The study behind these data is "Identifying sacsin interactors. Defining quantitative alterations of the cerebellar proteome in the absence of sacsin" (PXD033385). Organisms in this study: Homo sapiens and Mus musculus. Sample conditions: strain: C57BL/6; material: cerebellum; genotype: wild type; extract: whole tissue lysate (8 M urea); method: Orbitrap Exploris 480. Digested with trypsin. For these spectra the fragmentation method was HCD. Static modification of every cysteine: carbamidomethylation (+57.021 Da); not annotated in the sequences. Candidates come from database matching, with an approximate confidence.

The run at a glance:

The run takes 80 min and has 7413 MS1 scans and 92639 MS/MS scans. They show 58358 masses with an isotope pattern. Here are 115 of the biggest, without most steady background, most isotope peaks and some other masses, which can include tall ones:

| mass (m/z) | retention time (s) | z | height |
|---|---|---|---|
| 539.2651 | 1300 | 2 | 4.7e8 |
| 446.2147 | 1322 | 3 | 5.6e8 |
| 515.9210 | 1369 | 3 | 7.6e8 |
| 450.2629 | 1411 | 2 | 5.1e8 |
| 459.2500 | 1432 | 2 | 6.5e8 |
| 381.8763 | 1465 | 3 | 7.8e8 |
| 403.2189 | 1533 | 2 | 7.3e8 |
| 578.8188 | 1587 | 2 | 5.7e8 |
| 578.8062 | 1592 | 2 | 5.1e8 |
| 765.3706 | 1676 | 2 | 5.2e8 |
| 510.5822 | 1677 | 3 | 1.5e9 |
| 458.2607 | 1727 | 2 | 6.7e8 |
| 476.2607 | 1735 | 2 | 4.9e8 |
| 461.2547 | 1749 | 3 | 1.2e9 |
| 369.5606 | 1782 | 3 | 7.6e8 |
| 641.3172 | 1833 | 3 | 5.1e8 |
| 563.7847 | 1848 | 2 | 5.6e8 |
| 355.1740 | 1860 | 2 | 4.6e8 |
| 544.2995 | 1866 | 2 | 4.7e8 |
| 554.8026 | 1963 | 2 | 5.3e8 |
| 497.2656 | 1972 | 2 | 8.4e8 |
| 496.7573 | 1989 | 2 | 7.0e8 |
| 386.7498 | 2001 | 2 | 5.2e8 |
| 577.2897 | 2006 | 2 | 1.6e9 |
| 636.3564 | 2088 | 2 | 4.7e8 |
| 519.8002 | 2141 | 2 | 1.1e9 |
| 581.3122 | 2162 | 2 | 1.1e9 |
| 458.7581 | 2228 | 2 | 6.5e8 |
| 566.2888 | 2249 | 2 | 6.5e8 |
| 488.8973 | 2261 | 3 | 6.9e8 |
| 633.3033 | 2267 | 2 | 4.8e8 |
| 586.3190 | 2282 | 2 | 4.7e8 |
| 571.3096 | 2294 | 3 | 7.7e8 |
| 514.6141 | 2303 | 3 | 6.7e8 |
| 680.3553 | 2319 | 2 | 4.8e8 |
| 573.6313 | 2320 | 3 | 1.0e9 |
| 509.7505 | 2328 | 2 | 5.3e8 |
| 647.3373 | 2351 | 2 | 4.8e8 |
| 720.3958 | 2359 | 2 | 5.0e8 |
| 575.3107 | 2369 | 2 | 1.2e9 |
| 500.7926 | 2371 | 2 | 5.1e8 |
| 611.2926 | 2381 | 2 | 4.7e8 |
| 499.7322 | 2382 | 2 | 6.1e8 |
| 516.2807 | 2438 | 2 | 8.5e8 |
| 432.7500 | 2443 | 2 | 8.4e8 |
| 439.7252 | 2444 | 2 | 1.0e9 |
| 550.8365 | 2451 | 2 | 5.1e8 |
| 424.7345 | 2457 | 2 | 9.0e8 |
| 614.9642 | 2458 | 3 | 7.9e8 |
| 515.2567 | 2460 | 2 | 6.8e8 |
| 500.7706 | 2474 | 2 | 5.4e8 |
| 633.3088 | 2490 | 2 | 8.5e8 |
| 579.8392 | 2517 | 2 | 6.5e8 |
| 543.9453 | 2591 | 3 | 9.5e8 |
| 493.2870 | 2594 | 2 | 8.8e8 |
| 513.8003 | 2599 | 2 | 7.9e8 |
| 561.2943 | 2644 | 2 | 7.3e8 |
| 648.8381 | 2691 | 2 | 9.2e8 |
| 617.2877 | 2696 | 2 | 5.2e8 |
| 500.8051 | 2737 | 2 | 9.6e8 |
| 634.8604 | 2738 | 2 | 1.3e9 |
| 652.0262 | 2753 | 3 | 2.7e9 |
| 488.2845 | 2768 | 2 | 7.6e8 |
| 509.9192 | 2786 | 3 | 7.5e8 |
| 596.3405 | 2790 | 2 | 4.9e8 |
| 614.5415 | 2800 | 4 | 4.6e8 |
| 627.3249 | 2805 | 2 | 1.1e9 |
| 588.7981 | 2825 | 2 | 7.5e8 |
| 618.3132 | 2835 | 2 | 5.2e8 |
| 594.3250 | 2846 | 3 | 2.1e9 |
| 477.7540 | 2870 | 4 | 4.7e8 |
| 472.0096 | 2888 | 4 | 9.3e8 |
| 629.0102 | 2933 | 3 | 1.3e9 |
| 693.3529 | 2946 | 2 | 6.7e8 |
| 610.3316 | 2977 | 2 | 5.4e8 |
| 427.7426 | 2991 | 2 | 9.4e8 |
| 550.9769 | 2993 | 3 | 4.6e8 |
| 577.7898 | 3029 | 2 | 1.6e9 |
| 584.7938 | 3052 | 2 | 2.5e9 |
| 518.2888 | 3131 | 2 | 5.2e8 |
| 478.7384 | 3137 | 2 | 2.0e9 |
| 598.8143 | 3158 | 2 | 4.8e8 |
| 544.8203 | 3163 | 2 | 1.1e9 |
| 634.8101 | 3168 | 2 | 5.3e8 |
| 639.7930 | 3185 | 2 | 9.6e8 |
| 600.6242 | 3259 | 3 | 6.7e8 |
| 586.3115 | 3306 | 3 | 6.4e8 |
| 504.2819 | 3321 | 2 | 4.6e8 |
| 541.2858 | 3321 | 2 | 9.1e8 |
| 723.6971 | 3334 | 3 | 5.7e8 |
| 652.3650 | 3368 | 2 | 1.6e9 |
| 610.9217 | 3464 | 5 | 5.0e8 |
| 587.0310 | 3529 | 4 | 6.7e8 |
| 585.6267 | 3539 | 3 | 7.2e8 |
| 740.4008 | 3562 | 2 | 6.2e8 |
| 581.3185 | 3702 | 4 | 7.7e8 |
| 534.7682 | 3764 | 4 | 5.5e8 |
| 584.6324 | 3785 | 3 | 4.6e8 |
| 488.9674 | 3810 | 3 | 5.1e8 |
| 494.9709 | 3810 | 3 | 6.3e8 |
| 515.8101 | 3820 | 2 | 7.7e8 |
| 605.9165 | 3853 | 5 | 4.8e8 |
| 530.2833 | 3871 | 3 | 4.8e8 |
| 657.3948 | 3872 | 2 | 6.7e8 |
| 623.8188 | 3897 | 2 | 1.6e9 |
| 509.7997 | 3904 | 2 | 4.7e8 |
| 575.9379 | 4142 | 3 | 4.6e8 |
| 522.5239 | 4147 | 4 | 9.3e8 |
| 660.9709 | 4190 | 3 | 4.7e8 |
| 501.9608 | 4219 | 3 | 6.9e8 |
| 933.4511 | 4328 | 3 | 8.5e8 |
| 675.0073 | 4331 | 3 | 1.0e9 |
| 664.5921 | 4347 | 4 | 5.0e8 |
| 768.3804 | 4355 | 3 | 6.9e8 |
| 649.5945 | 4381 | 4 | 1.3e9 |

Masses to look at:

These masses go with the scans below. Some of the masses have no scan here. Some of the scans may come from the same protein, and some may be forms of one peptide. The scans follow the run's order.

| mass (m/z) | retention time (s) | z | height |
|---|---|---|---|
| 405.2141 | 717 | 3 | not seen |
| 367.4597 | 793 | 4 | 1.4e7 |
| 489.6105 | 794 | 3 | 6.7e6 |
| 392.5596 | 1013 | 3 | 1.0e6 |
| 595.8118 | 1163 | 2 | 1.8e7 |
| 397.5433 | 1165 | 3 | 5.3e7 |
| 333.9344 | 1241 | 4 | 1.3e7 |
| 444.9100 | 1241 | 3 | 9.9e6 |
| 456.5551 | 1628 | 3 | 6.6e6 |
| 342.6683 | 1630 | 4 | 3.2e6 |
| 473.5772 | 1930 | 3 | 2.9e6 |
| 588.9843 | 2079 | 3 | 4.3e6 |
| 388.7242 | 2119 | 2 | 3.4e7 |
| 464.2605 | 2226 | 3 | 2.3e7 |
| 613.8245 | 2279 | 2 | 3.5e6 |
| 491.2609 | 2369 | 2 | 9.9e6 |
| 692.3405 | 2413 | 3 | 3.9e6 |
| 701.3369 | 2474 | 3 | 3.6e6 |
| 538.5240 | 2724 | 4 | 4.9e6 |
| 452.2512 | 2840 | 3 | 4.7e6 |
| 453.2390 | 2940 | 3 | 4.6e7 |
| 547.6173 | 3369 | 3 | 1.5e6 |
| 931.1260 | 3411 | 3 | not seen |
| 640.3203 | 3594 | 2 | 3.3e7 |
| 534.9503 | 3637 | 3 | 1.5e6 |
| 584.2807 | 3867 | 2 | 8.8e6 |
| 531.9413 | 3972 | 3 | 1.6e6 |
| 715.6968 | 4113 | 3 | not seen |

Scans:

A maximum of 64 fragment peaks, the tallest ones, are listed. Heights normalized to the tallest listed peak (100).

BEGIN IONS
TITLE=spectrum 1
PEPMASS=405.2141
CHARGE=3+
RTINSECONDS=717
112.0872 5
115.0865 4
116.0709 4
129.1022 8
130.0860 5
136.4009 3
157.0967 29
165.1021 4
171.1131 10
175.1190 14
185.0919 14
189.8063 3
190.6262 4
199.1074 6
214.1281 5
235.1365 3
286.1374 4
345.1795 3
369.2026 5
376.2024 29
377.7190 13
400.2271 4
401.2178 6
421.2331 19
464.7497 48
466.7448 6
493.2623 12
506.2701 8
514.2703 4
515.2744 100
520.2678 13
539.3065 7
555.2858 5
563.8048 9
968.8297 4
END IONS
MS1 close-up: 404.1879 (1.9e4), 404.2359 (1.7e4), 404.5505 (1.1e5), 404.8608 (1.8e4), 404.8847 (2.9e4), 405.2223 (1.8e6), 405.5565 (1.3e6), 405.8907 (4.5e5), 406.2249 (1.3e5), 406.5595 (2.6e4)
Fragment matches: y1 175.12, y6^2 377.72, y7^2 421.23, y8^2 464.75, y9^2 515.27, y10^2 563.80, y10^3 376.20, b2 185.09, b3 286.14, b10^2 520.27, y4-NH3 539.31, y6-NH3^2 369.20, y9-H2O^2 506.27, y10-NH3^2 555.29, a2 157.10, internal PT-CO 171.11, internal PT 199.11, imm R-NH3 112.09
Candidate: SPTSSPTPQRR - 99%
Protein: Dynamin-1 (Dnm1, P39053)

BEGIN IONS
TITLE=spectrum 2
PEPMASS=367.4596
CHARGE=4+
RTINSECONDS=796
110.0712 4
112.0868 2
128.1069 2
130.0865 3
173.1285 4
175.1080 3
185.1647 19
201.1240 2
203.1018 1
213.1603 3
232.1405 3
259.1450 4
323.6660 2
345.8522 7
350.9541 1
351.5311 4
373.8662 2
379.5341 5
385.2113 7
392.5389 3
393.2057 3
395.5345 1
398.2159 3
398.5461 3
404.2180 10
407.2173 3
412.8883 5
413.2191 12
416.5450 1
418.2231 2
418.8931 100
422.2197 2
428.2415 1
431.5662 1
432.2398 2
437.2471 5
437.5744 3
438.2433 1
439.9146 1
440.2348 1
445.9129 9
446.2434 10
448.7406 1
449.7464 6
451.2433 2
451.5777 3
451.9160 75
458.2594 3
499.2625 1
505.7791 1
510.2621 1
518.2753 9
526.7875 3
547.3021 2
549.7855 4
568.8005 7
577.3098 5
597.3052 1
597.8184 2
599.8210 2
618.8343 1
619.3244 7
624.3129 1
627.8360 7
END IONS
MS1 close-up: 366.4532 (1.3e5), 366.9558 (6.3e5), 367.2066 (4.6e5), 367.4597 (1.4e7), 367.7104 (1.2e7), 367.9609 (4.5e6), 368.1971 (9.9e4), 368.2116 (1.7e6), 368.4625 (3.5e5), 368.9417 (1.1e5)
Fragment matches: y2 232.14, y4^2 259.15, y5^2 323.67, y7^2 458.26, y8^2 526.79, y8^3 351.53, y9^2 577.31, y9^3 385.21, y10^2 627.84, y10^3 418.89, y11^3 451.92, b2 213.16, y6-NH3^2 393.21, y7-NH3^2 449.75, y8-NH3^2 518.28, y9-NH3^2 568.80, y10-H2O^2 618.83, y10-NH3^2 619.32, a2 185.16, internal VT-CO 173.13, internal TT-CO 175.11, internal VT 201.12, internal TT 203.10, imm H 110.07, imm R-NH3 112.09
Candidate: IVTTHIREREGR - 99%
Protein: Dynamin-1 (Dnm1, P39053)

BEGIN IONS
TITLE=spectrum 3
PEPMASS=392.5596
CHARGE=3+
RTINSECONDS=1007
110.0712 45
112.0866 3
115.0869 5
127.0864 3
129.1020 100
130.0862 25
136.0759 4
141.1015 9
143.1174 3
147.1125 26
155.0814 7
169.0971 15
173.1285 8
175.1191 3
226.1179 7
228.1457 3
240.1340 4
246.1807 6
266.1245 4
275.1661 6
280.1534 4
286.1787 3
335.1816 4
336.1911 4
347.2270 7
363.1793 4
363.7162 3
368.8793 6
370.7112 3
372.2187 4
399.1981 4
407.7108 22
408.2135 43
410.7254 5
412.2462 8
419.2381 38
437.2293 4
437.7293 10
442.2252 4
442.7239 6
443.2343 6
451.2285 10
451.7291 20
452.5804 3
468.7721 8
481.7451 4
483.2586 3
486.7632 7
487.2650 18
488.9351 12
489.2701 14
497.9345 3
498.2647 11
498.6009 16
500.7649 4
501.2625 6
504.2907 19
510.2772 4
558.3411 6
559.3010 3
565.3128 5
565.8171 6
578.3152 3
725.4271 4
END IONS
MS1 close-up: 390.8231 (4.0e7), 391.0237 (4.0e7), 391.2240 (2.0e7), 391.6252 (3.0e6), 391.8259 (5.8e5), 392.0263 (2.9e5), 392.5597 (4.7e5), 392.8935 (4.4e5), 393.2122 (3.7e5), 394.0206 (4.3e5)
Fragment matches: y1 175.12, y7^2 370.71, y8^2 419.24, y9^2 468.77, y10^2 504.29, y11^3 368.88, b2 169.10, b3 240.13, y4-NH3 399.20, y8-NH3^2 410.73, a2 141.10, imm R-NH3 112.09
Candidate: APAVPPARPGSR - 90%
Protein: Dynamin-1 (Dnm1, P39053)

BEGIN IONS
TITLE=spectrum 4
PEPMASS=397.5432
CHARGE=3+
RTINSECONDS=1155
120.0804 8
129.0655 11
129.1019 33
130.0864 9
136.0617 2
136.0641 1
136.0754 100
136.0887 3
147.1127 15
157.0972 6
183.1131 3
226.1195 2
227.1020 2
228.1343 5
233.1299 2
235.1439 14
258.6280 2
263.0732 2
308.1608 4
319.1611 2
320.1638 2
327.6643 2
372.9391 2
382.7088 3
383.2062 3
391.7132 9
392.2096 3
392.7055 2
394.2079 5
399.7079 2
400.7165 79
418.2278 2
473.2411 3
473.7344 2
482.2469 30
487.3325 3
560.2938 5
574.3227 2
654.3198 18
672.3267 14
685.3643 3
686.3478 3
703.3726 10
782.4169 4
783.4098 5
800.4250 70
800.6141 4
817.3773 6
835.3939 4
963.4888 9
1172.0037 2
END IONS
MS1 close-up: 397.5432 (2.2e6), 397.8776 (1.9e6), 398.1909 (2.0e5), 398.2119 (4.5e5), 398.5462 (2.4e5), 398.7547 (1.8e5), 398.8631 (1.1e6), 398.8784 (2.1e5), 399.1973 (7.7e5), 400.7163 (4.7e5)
Fragment matches: y1 147.11, y3 319.16, y4 418.23, y6 703.37, y7 800.43, y7^2 400.72, y8 963.49, y8^2 482.25, y10^2 560.29, b2 129.07, b3 228.13, y1-H2O 129.10, y1-NH3 130.09, y6-H2O 685.36, y6-NH3 686.35, y7-H2O 782.42, y7-H2O^2 391.71, y8-H2O^2 473.24, y8-NH3^2 473.73, internal GV 157.10, internal PE 227.10, internal PER 383.21, internal PERVGD 654.32, imm Y 136.08
Candidate: AGVYPERVGDK - 99%
Protein: Dynamin-1 (Dnm1, P39053)

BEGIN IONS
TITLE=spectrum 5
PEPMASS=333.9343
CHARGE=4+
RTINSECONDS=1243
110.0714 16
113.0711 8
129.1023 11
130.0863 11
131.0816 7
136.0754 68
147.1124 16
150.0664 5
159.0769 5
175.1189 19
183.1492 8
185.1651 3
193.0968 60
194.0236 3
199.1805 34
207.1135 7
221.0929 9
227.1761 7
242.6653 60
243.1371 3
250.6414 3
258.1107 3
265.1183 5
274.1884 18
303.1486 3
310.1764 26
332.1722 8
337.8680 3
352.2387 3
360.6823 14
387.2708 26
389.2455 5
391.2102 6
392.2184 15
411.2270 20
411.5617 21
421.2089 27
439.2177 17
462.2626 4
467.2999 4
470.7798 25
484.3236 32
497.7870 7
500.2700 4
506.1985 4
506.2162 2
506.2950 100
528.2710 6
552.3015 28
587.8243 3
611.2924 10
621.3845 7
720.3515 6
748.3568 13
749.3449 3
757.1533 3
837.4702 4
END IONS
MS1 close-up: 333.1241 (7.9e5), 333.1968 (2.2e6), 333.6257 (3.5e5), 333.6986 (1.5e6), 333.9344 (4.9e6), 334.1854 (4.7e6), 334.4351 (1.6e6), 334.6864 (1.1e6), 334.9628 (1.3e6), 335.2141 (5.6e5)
Fragment matches: y1 175.12, y2 274.19, y3 387.27, y4 484.32, y4^2 242.67, y5 621.38, y6^2 389.25, y7^2 470.78, y8^2 506.30, y8^3 337.87, y9^2 587.82, y9^3 392.22, y10^3 411.23, b2 159.08, y4-NH3 467.30, y7-NH3^2 462.26, y8-NH3^2 497.79, a2 131.08, internal GY-CO 193.10, internal GY 221.09, internal AYR 391.21, internal AYRH 528.27, imm H 110.07, imm Y 136.08, y10^3 13C 411.56
Candidate: TGYAYRHPLVR - 99%
Protein: Gamma-adducin (Add3, Q9QYB5)

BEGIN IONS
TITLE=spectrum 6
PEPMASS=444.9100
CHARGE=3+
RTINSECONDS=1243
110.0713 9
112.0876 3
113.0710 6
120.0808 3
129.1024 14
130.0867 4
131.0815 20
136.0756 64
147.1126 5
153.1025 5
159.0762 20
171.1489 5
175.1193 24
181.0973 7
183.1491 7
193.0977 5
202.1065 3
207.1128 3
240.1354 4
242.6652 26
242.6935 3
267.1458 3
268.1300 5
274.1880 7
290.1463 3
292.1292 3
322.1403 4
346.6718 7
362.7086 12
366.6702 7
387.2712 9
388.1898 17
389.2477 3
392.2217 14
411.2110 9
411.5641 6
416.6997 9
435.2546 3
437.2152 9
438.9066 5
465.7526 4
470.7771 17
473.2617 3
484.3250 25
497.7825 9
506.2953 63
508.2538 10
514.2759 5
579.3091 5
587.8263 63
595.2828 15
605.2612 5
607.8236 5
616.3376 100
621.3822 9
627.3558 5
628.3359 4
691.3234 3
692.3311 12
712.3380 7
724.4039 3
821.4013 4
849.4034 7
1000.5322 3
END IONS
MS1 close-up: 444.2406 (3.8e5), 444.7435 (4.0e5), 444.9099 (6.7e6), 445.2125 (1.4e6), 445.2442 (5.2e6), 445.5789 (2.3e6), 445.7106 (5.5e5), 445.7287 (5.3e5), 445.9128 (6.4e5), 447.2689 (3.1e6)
The same neutral mass as scan 5, at another charge and at about the same time. Recurring here: that scan's y4, y4^2, y5, y6^2, y7^2, y8^2, y9^2 and y9^3.
Fragment matches: y1 175.12, y2 274.19, y3 387.27, y4 484.33, y4^2 242.67, y5 621.38, y6^2 389.25, y7^2 470.78, y8^2 506.30, y9^2 587.83, y9^3 392.22, y10^2 616.34, b2 159.08, b3 322.14, b6 712.34, b7 849.40, y8-NH3^2 497.78, y9-NH3^2 579.31, y10-NH3^2 607.82, a2 131.08, a7 821.40, precursor-H2O^3 438.91, internal GYA 292.13, imm H 110.07, imm R-NH3 112.09, imm Y 136.08
Candidate: TGYAYRHPLVR - 99%
Protein: Gamma-adducin (Add3, Q9QYB5)

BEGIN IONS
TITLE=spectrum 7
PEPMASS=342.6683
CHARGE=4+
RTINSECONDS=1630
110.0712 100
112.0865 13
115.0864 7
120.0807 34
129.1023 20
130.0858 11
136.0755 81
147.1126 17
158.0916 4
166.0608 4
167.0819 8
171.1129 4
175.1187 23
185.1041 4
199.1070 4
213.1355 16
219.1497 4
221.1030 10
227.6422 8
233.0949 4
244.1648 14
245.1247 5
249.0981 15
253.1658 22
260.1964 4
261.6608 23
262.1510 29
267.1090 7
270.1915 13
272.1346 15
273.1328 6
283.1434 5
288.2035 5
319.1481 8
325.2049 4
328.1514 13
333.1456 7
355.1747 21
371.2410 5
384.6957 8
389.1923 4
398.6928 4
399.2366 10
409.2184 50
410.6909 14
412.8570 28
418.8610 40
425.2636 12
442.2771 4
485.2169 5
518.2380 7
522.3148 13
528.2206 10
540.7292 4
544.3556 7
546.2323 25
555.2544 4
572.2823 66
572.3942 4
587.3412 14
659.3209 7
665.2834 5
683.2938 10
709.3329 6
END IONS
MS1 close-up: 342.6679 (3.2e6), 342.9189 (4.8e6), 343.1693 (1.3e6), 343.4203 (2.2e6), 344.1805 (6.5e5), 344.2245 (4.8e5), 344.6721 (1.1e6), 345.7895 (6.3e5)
Fragment matches: y1 175.12, y2 262.15, y3 409.22, y4 572.28, y5 709.33, y5^2 355.17, y7^2 485.22, y9^3 418.86, b2 270.19, b3 399.24, b5 659.32, b6^2 398.69, y1-NH3 158.09, y2-NH3 245.12, y4-NH3 555.25, y6-H2O^2 410.69, y8-H2O^2 540.73, b2-NH3 253.17, a3 371.24, internal EH-H2O 249.10, internal EH 267.11, internal REME 546.23, imm H 110.07, imm R-NH3 112.09, imm F 120.08, imm Y 136.08
Candidate: LREMEHYFSR - 99%
Protein: Phosphoacetylglucosamine mutase (Pgm3, Q9CYR6)

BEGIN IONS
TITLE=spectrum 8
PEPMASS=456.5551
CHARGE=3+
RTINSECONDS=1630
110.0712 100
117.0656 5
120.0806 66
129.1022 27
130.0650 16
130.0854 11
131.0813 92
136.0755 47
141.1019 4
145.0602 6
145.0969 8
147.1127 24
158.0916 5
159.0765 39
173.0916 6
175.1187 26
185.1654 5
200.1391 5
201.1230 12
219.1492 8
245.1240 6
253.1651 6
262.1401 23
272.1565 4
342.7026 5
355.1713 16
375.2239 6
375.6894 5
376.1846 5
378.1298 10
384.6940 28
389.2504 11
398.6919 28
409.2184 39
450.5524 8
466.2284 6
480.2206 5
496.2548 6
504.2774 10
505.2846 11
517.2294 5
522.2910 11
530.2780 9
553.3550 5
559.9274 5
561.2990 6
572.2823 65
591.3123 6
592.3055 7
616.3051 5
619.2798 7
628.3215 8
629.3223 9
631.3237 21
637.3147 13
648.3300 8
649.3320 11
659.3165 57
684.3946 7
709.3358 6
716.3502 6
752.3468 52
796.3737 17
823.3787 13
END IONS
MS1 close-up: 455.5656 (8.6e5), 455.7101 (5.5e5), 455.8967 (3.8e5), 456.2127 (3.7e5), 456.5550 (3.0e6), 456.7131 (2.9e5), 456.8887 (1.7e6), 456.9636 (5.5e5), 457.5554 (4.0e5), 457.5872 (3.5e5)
Same neutral mass as scan 7, in a different charge state and at about the same time. Shared peaks include that scan's b5, b6^2, y1, y3, y4, y5 and y5^2.
Fragment matches: y1 175.12, y3 409.22, y4 572.28, y5 709.34, y5^2 355.17, b4 530.28, b5 659.32, b6 796.37, b6^2 398.69, b7^2 480.22, y1-NH3 158.09, y2-NH3 245.12, y9-NH3^2 619.28, b2-NH3 253.17, a5 631.32, precursor-H2O^3 450.55, imm H 110.07, imm F 120.08, imm Y 136.08
Candidate: LREMEHYFSR - 99%
Protein: Phosphoacetylglucosamine mutase (Pgm3, Q9CYR6)

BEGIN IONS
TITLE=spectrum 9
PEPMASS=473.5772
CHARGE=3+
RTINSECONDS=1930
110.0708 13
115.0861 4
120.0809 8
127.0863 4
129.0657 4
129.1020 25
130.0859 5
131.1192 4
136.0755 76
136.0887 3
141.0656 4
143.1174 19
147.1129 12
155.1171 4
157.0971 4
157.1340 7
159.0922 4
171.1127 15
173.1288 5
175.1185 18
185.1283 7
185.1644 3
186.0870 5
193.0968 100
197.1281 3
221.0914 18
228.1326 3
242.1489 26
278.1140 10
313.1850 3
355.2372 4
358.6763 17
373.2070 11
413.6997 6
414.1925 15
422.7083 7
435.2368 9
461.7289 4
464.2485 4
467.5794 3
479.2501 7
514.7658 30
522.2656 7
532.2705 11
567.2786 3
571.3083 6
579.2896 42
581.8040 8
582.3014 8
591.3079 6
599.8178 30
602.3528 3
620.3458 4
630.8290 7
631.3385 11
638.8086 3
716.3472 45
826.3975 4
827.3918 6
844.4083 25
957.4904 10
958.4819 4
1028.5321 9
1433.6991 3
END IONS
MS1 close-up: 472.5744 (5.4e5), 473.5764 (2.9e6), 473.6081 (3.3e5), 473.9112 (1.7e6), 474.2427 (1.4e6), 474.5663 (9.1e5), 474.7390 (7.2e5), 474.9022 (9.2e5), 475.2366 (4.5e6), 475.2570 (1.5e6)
Fragment matches: y1 175.12, y3 435.24, y4 522.27, y5 579.29, y6 716.35, y6^2 358.68, y7 844.41, y7^2 422.71, y8 957.49, y8^2 479.25, y9 1028.53, y9^2 514.77, y10^2 571.31, y11^2 599.82, b2 221.09, b3 278.11, y7-H2O 826.40, y7-NH3 827.39, y7-H2O^2 413.70, y7-NH3^2 414.19, y11-NH3^2 591.31, b11-H2O^2 532.27, a2 193.10, precursor-H2O^3 467.58, internal GI-CO 143.12, internal IA-CO 157.13, internal GI 171.11, internal IA 185.13, internal LQ 242.15, internal ALQ 313.19, imm H 110.07, imm Y 136.08
Candidate: GYGIALQHGSPYR - 99%
Protein: Glutamate receptor ionotropic, delta-2 (Grid2, Q61625) (or a close relative)

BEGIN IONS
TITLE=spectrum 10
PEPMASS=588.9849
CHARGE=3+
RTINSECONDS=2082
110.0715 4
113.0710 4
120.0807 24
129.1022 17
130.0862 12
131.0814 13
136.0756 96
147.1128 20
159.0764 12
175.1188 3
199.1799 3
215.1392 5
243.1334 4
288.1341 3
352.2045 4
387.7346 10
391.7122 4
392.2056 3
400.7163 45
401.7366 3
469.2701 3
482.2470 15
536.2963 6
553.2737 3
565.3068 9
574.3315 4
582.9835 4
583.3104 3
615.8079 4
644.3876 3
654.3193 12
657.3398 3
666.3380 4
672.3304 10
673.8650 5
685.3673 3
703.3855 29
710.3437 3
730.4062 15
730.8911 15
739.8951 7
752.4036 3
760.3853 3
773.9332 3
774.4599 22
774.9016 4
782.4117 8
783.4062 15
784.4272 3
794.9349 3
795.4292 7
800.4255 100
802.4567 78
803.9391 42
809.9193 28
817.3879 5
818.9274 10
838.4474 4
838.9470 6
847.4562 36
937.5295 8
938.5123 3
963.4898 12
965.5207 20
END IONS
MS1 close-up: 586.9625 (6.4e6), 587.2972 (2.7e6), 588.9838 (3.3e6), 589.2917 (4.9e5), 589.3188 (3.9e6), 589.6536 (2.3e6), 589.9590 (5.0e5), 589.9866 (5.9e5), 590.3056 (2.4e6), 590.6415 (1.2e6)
Compared with scan 4, the neutral mass is about 574.33 Da heavier. Shared peaks include scan 4's y1, y7, y7^2, y8 and y8^2. Moved by the same mass, divided by the ion's charge: scan 4's b2 to 703.39 (b7 here), b3 to 802.46 (b8 here), y10^2 to 847.46 (y15^2 here).
Fragment matches: y1 147.11, y5 574.33, y7 800.43, y7^2 400.72, y8 963.49, y8^2 482.25, y12^2 673.87, y13^2 730.41, y14^2 803.94, y14^3 536.30, y15^2 847.46, y15^3 565.31, b2 159.08, b7 703.39, b8 802.46, b8^2 401.74, b9 965.52, b14^2 752.40, b15^2 809.92, y1-H2O 129.10, y1-NH3 130.09, y7-H2O 782.41, y7-NH3 783.41, y7-H2O^2 391.71, y7-NH3^2 392.21, y14-H2O^2 794.93, y14-NH3^2 795.43, y15-H2O^2 838.45, y15-NH3^2 838.95, b3-H2O 288.13, a2 131.08, a8 774.46, a9 937.53, precursor-H2O^3 582.98, precursor-NH3^3 583.31, internal PERVGD 654.32, imm F 120.08, imm Y 136.08
Candidate: ASFLRAGVYPERVGDK - 99%
Protein: Dynamin-1 (Dnm1, P39053)

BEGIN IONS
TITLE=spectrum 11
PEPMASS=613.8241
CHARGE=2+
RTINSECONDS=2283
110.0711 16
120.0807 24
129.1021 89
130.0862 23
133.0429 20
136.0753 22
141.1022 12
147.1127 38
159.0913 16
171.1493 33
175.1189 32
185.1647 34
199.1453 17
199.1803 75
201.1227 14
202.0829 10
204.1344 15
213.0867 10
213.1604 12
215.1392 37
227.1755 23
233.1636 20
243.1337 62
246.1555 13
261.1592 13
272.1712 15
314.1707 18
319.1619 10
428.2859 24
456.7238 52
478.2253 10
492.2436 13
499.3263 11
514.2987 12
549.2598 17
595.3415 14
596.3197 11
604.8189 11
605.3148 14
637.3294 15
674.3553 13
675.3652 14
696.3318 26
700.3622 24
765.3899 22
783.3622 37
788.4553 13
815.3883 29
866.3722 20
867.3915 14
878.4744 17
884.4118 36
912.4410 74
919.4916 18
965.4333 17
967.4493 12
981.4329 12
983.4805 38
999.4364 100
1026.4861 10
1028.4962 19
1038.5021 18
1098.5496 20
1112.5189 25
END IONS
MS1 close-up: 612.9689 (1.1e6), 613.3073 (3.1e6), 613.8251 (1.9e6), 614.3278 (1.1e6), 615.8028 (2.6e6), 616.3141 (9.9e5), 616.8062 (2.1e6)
Fragment matches: y1 147.11, y6 675.37, y7 788.46, y9 1098.55, b8 967.45, y1-H2O 129.10, y1-NH3 130.09, precursor-H2O^2 604.82, precursor-NH3^2 605.31, imm Y 136.08
Candidate: KYM(+15.99)LSVDNLK - 90%
Protein: Dynamin-1 (Dnm1, P39053)

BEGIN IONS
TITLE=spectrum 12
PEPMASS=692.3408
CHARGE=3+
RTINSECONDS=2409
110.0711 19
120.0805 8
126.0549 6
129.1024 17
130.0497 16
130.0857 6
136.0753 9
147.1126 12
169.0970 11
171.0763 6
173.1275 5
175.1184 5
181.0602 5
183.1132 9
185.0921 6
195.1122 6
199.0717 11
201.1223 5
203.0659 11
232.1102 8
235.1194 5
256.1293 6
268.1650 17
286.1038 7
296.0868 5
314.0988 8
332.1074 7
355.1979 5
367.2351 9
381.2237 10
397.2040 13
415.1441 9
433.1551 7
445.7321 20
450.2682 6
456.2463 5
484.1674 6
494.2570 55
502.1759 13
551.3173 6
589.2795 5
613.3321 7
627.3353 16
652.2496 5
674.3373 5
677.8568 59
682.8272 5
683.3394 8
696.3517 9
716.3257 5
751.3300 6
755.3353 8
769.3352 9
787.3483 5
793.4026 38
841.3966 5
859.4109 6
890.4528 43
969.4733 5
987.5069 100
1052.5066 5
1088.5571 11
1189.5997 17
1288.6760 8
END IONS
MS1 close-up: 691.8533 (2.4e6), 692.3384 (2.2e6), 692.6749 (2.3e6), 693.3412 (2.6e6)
Fragment matches: y1 147.11, y3 381.22, y6 696.35, y7 793.40, y7^2 397.20, y8 890.45, y8^2 445.73, y9 987.51, y9^2 494.26, y10 1088.56, y11 1189.60, y12 1288.68, b1 130.05, b3 332.11, b4 433.16, b8 787.35, y1-H2O 129.10, y1-NH3 130.09, b2-H2O 199.07, b3-H2O 314.10, b4-H2O 415.14, b5-H2O 502.18, b8-H2O 769.34, internal PA 169.10, internal VT-CO 173.13, internal VT-H2O 183.11, internal SP 185.09, internal PP 195.11, internal VT 201.12, internal SD 203.07, internal PH 235.12, internal SPA 256.13, internal PAV 268.17, internal SPAV 355.20, internal PAVV 367.24, imm H 110.07
Candidate: (+42.01)-SSDTSPAVVTTPPPPSMPHK - 99%
Protein: Gamma-adducin (Add3, Q9QYB5)

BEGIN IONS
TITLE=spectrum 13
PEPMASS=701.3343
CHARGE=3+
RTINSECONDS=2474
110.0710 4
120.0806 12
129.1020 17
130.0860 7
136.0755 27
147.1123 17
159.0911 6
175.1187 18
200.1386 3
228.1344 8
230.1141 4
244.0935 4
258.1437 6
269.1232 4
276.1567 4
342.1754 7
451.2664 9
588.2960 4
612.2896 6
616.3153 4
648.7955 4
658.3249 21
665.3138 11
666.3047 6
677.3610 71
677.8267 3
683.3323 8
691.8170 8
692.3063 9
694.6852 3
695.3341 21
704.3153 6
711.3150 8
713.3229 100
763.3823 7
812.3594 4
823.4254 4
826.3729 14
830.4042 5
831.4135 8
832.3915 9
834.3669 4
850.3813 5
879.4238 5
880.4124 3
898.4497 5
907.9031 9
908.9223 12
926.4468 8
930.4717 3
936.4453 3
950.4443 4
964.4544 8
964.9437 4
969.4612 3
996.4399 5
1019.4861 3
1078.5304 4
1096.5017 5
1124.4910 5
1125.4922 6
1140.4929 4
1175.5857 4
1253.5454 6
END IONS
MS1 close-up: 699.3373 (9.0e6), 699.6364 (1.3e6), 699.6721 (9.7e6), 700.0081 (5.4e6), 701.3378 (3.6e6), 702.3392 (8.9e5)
Fragment matches: y1 175.12, y3 451.27, y5 677.36, y7 879.42, y14^2 908.92, y15^3 658.32, b5 711.32, b9^2 612.29, b11^2 713.32, b13^2 826.37, b14^2 907.90, b15^2 964.45, b2-NH3 269.12, b6-NH3 850.38, b11-H2O^2 704.32, precursor-H2O^3 695.33, internal IN-CO 200.14, internal IN 228.13, internal NE 244.09, imm F 120.08, imm Y 136.08
Candidate: ERYFDRINESDPEYLR - 90%
Protein: Gamma-adducin (Add3, Q9QYB5)

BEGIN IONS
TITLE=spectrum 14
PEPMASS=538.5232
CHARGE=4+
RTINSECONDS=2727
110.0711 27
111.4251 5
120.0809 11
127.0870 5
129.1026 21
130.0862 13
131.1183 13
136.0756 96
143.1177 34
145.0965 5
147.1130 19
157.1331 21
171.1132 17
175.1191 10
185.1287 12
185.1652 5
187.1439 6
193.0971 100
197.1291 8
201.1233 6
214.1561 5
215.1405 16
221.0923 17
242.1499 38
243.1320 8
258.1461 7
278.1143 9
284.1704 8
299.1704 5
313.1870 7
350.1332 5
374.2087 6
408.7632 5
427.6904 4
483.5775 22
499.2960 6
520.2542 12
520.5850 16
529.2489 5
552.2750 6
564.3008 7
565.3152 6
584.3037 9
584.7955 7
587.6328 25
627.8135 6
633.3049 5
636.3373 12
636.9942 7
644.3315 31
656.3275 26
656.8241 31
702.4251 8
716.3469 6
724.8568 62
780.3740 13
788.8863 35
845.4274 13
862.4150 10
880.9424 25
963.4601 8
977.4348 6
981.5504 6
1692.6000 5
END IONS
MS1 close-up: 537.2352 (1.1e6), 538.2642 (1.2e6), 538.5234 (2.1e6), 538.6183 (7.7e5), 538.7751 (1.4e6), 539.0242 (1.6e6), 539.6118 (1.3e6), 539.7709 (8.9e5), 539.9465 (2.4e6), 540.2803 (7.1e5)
Against scan 9, the neutral mass is about 732.35 Da heavier. Shared peaks include that scan's b2, b3 and y1. Moved by the same mass, divided by the ion's charge: scan 9's y6^2 to 724.86 (y12^2 here), y7^2 to 788.89 (y13^2 here), y8^2 to 845.43 (y14^2 here), y9^2 to 880.94 (y15^2 here).
Fragment matches: y1 175.12, y9^2 584.30, y10^2 627.81, y11^2 656.33, y12^2 724.86, y12^3 483.58, y13^2 788.89, y14^2 845.43, y15^2 880.94, y15^3 587.63, y17^3 644.33, b2 221.09, b3 278.11, y4-NH3 520.25, y12-NH3^2 716.35, y13-NH3^2 780.37, a2 193.10, internal GI-CO 143.12, internal IA-CO 157.13, internal GI 171.11, internal IA 185.13, internal LQ-CO 214.16, internal LQ 242.15, internal ALQ 313.19, imm H 110.07, imm F 120.08, imm Y 136.08, y11^2 13C 656.82
Candidate: GYGIALQHGSPYRDVFSQR - 99%
Protein: Glutamate receptor ionotropic, delta-2 (Grid2, Q61625)

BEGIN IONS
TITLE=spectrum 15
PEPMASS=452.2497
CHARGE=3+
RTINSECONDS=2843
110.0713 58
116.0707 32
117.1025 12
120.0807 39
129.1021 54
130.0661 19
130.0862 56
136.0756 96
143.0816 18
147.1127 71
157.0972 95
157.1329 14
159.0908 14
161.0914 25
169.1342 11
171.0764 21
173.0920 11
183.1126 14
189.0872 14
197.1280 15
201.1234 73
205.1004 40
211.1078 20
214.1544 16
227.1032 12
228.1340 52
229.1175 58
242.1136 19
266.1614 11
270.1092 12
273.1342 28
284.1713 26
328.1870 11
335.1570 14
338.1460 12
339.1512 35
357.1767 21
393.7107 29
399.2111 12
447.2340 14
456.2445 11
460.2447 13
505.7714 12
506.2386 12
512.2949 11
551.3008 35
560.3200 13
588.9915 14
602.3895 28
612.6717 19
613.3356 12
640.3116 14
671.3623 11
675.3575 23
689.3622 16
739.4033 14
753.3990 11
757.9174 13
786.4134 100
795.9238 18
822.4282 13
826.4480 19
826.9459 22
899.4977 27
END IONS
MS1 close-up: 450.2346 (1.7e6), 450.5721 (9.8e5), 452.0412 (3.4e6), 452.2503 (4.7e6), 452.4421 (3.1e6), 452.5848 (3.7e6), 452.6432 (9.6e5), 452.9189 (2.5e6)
Fragment matches: y1 147.11, y2 284.17, y3 447.23, y4 560.32, y5 689.36, y6 786.41, y6^2 393.71, y7 899.50, b2 229.12, b3 328.19, b4 456.24, y1-H2O 129.10, y1-NH3 130.09, y2-H2O 266.16, y8-NH3^2 505.77, b2-H2O 211.11, a2 201.12, internal PE 227.10, internal VQ 228.13, internal EVQ 357.18, internal PELYH 640.31, imm H 110.07, imm Y 136.08
Candidate: VEVQLPELYHK - 99%
Protein: Voltage-gated potassium channel subunit beta-1 (Kcnab1, P63143)

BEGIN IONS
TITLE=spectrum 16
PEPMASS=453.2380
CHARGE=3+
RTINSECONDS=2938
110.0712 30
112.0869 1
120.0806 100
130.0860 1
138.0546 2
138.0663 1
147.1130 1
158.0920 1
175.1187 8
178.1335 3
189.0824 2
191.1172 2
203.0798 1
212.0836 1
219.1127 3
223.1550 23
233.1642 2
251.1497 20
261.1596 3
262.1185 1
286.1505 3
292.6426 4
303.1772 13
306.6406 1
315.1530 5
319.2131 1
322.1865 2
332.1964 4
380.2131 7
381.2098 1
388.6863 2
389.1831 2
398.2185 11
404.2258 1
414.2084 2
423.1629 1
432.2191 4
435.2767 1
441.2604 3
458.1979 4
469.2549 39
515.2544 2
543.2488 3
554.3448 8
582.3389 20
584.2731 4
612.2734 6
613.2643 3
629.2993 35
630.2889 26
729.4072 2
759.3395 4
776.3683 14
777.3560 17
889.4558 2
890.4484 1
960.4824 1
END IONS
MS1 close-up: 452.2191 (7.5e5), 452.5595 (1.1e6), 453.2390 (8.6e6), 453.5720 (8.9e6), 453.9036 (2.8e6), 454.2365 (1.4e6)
Fragment matches: y1 175.12, y2 303.18, y3 432.22, y4 515.25, y5 629.30, y5^2 315.15, y6 776.37, y6^2 388.69, y7 889.46, y8 960.48, b2 251.15, b3 398.22, b4 469.25, b5 582.34, b6 729.41, y1-NH3 158.09, y2-NH3 286.15, y3-H2O 414.21, y5-NH3 612.27, y5-NH3^2 306.64, y6-NH3 759.34, a2 223.16, a4 441.26, a5 554.34, internal FA-CO 191.12, internal FA 219.11, internal IF-CO 233.16, internal IF 261.16, internal FN 262.12, internal IFA 332.20, imm H 110.07, imm R-NH3 112.09, imm F 120.08
Candidate: HIFALFNT(-18.01)EQR - 90%
Protein: Dynamin-1 (Dnm1, P39053) (or a close relative)

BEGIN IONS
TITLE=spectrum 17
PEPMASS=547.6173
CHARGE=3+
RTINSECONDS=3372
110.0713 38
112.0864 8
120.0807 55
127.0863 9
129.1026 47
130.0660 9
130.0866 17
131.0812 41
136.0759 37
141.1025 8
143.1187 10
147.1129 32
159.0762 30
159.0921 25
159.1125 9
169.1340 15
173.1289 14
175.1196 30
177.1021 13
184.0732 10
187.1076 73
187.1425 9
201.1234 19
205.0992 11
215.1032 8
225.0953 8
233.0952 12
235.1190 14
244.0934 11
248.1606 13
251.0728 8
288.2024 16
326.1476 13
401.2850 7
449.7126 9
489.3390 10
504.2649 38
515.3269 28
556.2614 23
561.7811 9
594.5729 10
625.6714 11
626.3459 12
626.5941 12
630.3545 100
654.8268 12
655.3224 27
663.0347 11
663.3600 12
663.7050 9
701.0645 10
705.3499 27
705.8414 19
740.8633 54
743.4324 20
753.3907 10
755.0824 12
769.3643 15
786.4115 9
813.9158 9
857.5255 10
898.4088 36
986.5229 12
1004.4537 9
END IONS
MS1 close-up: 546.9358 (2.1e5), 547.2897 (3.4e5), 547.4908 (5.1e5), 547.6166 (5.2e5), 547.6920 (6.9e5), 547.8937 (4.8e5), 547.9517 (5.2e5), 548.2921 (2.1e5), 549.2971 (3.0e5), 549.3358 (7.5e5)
Fragment matches: y1 175.12, y2 288.20, y3 401.29, y4 515.33, y5 630.35, y6 743.43, y8 986.52, b2 233.10, b5 556.26, b6 655.32, b7 769.36, b8 898.41, b8^2 449.71, a2 205.10, internal TSH 326.15, imm H 110.07, imm R-NH3 112.09
Candidate: MTSHVVNEIDNILR - 99%
Protein: Voltage-gated potassium channel subunit beta-1 (Kcnab1, P63143)

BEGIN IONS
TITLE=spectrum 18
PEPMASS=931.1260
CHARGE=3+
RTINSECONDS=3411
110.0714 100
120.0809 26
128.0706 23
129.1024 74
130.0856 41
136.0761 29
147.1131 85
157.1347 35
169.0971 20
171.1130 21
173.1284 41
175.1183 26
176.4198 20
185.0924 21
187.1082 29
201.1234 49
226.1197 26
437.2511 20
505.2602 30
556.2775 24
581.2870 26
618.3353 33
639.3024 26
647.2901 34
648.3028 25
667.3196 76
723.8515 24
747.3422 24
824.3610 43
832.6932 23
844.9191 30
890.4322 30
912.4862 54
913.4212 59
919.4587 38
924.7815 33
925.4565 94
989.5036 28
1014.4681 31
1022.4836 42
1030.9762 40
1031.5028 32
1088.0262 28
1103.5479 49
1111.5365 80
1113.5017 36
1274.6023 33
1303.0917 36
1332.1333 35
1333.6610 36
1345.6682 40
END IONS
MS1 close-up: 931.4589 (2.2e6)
Fragment matches: y1 147.11, y4 505.26, y5 618.34, y8 989.50, y9 1103.55, y11 1345.67, y23^2 1332.13, b7 890.43, b10^2 581.29, b12 1333.66, b12^2 667.32, b13^2 723.85, b15^2 844.92, b18^2 1030.98, y1-H2O 129.10, y1-NH3 130.09, b2-H2O 226.12, b18-NH3^2 1022.48, precursor-NH3^3 925.46, internal AV 171.11, imm F 120.08
Candidate: KDDEVFRTAVGDLNQNEEILQTEK - 90%
Protein: Glutamate receptor ionotropic, delta-2 (Grid2, Q61625)

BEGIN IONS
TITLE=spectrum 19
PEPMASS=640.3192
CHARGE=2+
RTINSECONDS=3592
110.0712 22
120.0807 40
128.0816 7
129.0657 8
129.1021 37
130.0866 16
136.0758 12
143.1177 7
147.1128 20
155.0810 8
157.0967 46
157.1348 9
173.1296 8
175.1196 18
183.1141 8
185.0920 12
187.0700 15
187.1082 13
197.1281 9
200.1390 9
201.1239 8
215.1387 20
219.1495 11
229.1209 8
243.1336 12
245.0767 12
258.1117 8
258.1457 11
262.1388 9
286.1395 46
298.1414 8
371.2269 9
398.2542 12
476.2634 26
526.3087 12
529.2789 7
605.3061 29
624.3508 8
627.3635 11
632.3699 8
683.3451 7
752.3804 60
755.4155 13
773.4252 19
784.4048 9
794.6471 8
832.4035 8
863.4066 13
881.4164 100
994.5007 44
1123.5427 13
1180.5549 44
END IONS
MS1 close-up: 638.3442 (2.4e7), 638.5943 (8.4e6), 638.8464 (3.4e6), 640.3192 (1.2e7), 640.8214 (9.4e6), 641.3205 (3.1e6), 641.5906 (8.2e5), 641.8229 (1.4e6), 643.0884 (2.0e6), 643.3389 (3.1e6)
Fragment matches: y1 175.12, y4 476.26, y5 605.31, y6 752.38, y7 881.42, y8 994.50, y9 1123.54, y10 1180.55, b2 157.10, b3 286.14, y7-H2O 863.41, a2 129.10, a3 258.15, internal GE 187.07, internal EI-CO 215.14, internal EI 243.13, imm F 120.08
Candidate: VGEIEFEGLMR - 99%
Protein: Gamma-adducin (Add3, Q9QYB5)

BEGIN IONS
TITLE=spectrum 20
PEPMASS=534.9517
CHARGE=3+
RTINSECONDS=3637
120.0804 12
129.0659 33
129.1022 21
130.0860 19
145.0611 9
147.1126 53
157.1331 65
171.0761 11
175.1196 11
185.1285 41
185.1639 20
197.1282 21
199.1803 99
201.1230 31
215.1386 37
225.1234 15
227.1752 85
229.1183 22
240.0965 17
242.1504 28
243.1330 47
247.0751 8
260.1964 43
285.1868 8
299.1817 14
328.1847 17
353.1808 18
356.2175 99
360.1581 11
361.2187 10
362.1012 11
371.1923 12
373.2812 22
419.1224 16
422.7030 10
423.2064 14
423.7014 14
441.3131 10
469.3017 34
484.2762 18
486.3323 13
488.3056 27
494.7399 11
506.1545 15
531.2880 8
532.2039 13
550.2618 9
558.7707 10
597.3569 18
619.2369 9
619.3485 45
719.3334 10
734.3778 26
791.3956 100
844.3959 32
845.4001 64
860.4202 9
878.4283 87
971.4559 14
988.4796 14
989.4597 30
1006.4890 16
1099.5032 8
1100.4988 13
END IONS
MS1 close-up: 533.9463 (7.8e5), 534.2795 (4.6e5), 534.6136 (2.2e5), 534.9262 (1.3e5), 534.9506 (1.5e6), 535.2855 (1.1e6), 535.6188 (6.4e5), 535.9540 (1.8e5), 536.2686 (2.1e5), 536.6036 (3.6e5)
Fragment matches: y1 147.11, y2 260.20, y3 373.28, y4 488.31, y5 619.35, y6 734.38, y7 791.40, y8 878.43, y9 1006.49, b2 227.18, b3 356.22, b4 469.30, b5 597.36, y1-H2O 129.10, y1-NH3 130.09, y8-H2O 860.42, y9-H2O 988.48, y9-NH3 989.46, y9-H2O^2 494.74, y10-H2O^2 558.77, a2 199.18, internal SG 145.06, internal DI-CO 201.12, internal LE-CO 215.14, internal LE-H2O 225.12, internal DI 229.12, internal LQ 242.15, internal LE 243.13, internal DM 247.08, internal ELQ-H2O 353.18, internal MDI 360.16, internal DMD 362.10, internal ELQ 371.19, internal GDMD 419.12, internal LELQ 484.28
Candidate: ILELQQSGDMDILK - 99%
Protein: Glutamate receptor ionotropic, delta-2 (Grid2, Q61625)

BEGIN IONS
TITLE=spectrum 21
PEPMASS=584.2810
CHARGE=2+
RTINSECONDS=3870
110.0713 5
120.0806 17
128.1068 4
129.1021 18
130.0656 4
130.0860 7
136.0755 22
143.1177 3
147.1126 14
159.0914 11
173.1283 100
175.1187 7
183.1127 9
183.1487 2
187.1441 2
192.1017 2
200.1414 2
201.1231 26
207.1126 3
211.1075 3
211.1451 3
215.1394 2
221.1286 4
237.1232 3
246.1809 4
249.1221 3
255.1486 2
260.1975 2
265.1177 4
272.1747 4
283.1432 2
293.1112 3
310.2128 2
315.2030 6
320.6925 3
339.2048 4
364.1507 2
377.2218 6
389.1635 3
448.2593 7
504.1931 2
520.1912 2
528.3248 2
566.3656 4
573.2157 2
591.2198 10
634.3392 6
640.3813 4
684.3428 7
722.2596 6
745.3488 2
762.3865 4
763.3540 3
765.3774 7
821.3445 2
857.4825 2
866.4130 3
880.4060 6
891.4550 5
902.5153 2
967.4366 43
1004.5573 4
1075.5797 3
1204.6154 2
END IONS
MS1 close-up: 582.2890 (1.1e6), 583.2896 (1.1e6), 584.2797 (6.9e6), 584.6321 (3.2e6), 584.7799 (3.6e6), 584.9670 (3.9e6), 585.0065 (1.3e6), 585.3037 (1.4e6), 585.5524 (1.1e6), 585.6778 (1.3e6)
Fragment matches: y1 147.11, y2 246.18, y3 377.22, y4 448.26, y5 634.34, y6 765.38, y7 880.41, y8 967.44, b2 201.12, y1-H2O 129.10, y1-NH3 130.09, b2-H2O 183.11, a2 173.13, internal MWA 389.16, internal DMWA 504.19, imm W 159.09
Candidate: SISDMWAMVK - 99%
Protein: Nuclear pore complex protein Nup93 (Nup93, Q8BJ71)

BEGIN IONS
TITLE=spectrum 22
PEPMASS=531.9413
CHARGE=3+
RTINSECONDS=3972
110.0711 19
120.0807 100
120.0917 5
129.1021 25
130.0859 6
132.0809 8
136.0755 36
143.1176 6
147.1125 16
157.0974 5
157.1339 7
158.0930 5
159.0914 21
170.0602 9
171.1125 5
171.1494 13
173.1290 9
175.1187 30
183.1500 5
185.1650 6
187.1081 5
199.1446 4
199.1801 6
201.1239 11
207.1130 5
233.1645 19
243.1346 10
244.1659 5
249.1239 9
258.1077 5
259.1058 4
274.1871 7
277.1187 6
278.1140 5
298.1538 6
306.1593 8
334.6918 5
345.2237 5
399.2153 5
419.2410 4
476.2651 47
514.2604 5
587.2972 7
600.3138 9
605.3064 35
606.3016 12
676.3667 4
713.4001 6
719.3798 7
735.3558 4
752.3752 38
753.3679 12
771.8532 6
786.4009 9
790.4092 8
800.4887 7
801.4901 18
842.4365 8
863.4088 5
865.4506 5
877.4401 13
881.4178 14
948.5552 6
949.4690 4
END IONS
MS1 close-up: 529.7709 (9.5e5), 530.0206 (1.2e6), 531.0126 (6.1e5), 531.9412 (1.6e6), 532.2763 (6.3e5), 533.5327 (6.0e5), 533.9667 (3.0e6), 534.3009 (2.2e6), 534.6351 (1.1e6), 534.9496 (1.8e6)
Relative to scan 19, this peptide measures about 314.18 Da heavier. Shared peaks include that scan's y1, y4, y5, y6 and y7. Shifted by that mass: scan 19's b3 to 600.31 (b5 here).
Fragment matches: y1 175.12, y2 306.16, y3 419.24, y4 476.27, y5 605.31, y6 752.38, y7 881.42, b2^2 158.09, b5 600.31, b6 713.40, b7 842.44, y5-H2O 587.30, y6-NH3 735.36, y7-H2O 863.41, b2-NH3 298.15, internal VG-CO 129.10, internal GL-CO 143.12, internal VG 157.10, internal GL 171.11, internal EI 243.13, internal EF-CO 249.12, internal EF-H2O 259.11, internal EF 277.12, imm F 120.08, imm W 159.09
Candidate: WKVGEIEFEGLMR - 99%
Protein: Gamma-adducin (Add3, Q9QYB5)

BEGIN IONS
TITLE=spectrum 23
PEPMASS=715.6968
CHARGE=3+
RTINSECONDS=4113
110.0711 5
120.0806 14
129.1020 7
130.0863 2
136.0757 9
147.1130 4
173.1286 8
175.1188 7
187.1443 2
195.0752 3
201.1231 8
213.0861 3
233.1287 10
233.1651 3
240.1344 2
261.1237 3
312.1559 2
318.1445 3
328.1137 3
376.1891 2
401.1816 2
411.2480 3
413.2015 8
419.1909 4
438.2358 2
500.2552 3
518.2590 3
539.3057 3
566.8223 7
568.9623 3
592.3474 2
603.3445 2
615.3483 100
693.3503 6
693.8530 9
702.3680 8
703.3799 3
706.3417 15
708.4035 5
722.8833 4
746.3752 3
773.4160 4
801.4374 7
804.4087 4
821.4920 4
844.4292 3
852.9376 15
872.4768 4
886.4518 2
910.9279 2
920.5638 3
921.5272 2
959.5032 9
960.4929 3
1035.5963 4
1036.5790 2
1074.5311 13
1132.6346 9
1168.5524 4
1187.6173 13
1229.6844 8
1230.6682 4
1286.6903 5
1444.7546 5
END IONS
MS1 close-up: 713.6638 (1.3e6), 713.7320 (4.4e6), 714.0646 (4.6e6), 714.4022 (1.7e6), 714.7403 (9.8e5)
Fragment matches: y1 175.12, y3 411.25, y4 539.31, y5 702.37, y6 801.44, y7 872.48, y8 959.50, y9 1074.53, y10 1187.62, y11 1286.69, y13 1444.75, y13^2 722.88, y14^2 804.41, y15^2 852.94, b2 213.09, b3 328.11, y15-NH3^2 844.43, b2-H2O 195.08, b11-H2O 1168.55, internal PYG 318.14, internal PYGT 419.19, internal PYGTV 518.26, imm H 110.07, imm Y 136.08
Candidate: (-17.03)-QTDIPYGTVLDSAVYQHVR - 90%
Protein: Glutamate receptor ionotropic, delta-2 (Grid2, Q61625)

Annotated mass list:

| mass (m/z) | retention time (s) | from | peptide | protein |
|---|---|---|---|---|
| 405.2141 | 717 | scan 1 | SPTSSPTPQRR | Dnm1 |
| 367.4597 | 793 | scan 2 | IVTTHIREREGR | Dnm1 |
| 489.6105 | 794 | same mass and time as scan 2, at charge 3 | IVTTHIREREGR | Dnm1 |
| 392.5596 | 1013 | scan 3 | APAVPPARPGSR | Dnm1 |
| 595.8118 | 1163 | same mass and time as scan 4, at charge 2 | AGVYPERVGDK | Dnm1 |
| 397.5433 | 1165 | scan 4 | AGVYPERVGDK | Dnm1 |
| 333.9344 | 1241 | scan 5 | TGYAYRHPLVR | Add3 |
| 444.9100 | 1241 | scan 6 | TGYAYRHPLVR | Add3 |
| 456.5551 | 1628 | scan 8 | LREMEHYFSR | Pgm3 |
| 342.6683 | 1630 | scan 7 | LREMEHYFSR | Pgm3 |
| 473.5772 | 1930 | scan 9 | GYGIALQHGSPYR | Grid2 (or a close relative) |
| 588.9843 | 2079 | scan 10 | ASFLRAGVYPERVGDK | Dnm1 |
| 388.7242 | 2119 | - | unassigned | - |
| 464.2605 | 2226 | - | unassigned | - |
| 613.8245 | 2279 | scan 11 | KYM(+15.99)LSVDNLK | Dnm1 |
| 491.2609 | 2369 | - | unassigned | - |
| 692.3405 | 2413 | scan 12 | (+42.01)-SSDTSPAVVTTPPPPSMPHK | Add3 |
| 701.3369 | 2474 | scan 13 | ERYFDRINESDPEYLR | Add3 |
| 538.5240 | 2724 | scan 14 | GYGIALQHGSPYRDVFSQR | Grid2 |
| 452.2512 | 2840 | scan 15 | VEVQLPELYHK | Kcnab1 |
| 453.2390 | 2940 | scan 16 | HIFALFNT(-18.01)EQR | Dnm1 (or a close relative) |
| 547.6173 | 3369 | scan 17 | MTSHVVNEIDNILR | Kcnab1 |
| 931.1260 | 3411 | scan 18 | KDDEVFRTAVGDLNQNEEILQTEK | Grid2 |
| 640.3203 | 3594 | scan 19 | VGEIEFEGLMR | Add3 |
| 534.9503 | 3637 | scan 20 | ILELQQSGDMDILK | Grid2 |
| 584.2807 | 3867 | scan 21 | SISDMWAMVK | Nup93 |
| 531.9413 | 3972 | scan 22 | WKVGEIEFEGLMR | Add3 |
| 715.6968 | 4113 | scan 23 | (-17.03)-QTDIPYGTVLDSAVYQHVR | Grid2 |

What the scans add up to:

- Scans 1, 2, 3, 4, 10, 11 and 16: 7 peptides of Dynamin-1 (Dnm1, P39053). These scans cover residues 459-470, 562-571, 584-594, 618-633 and 774-796 of its 867 residues. 1 of the peptides could also come from a close relative.
- Scans 5, 6, 12, 13, 19 and 22: 5 peptides of Gamma-adducin (Add3, Q9QYB5). These scans cover residues 2-37, 364-376 and 385-395 of its 706 residues.
- Scans 9, 14, 18, 20 and 23: 5 peptides of Glutamate receptor ionotropic, delta-2 (Grid2, Q61625). These scans cover residues 39-62, 674-692 and 769-801 of its 1007 residues. 1 of the peptides could also come from a close relative.
- Scans 15 and 17: 2 peptides of Voltage-gated potassium channel subunit beta-1 (Kcnab1, P63143). These scans cover residues 259-269 and 377-390 of its 401 residues.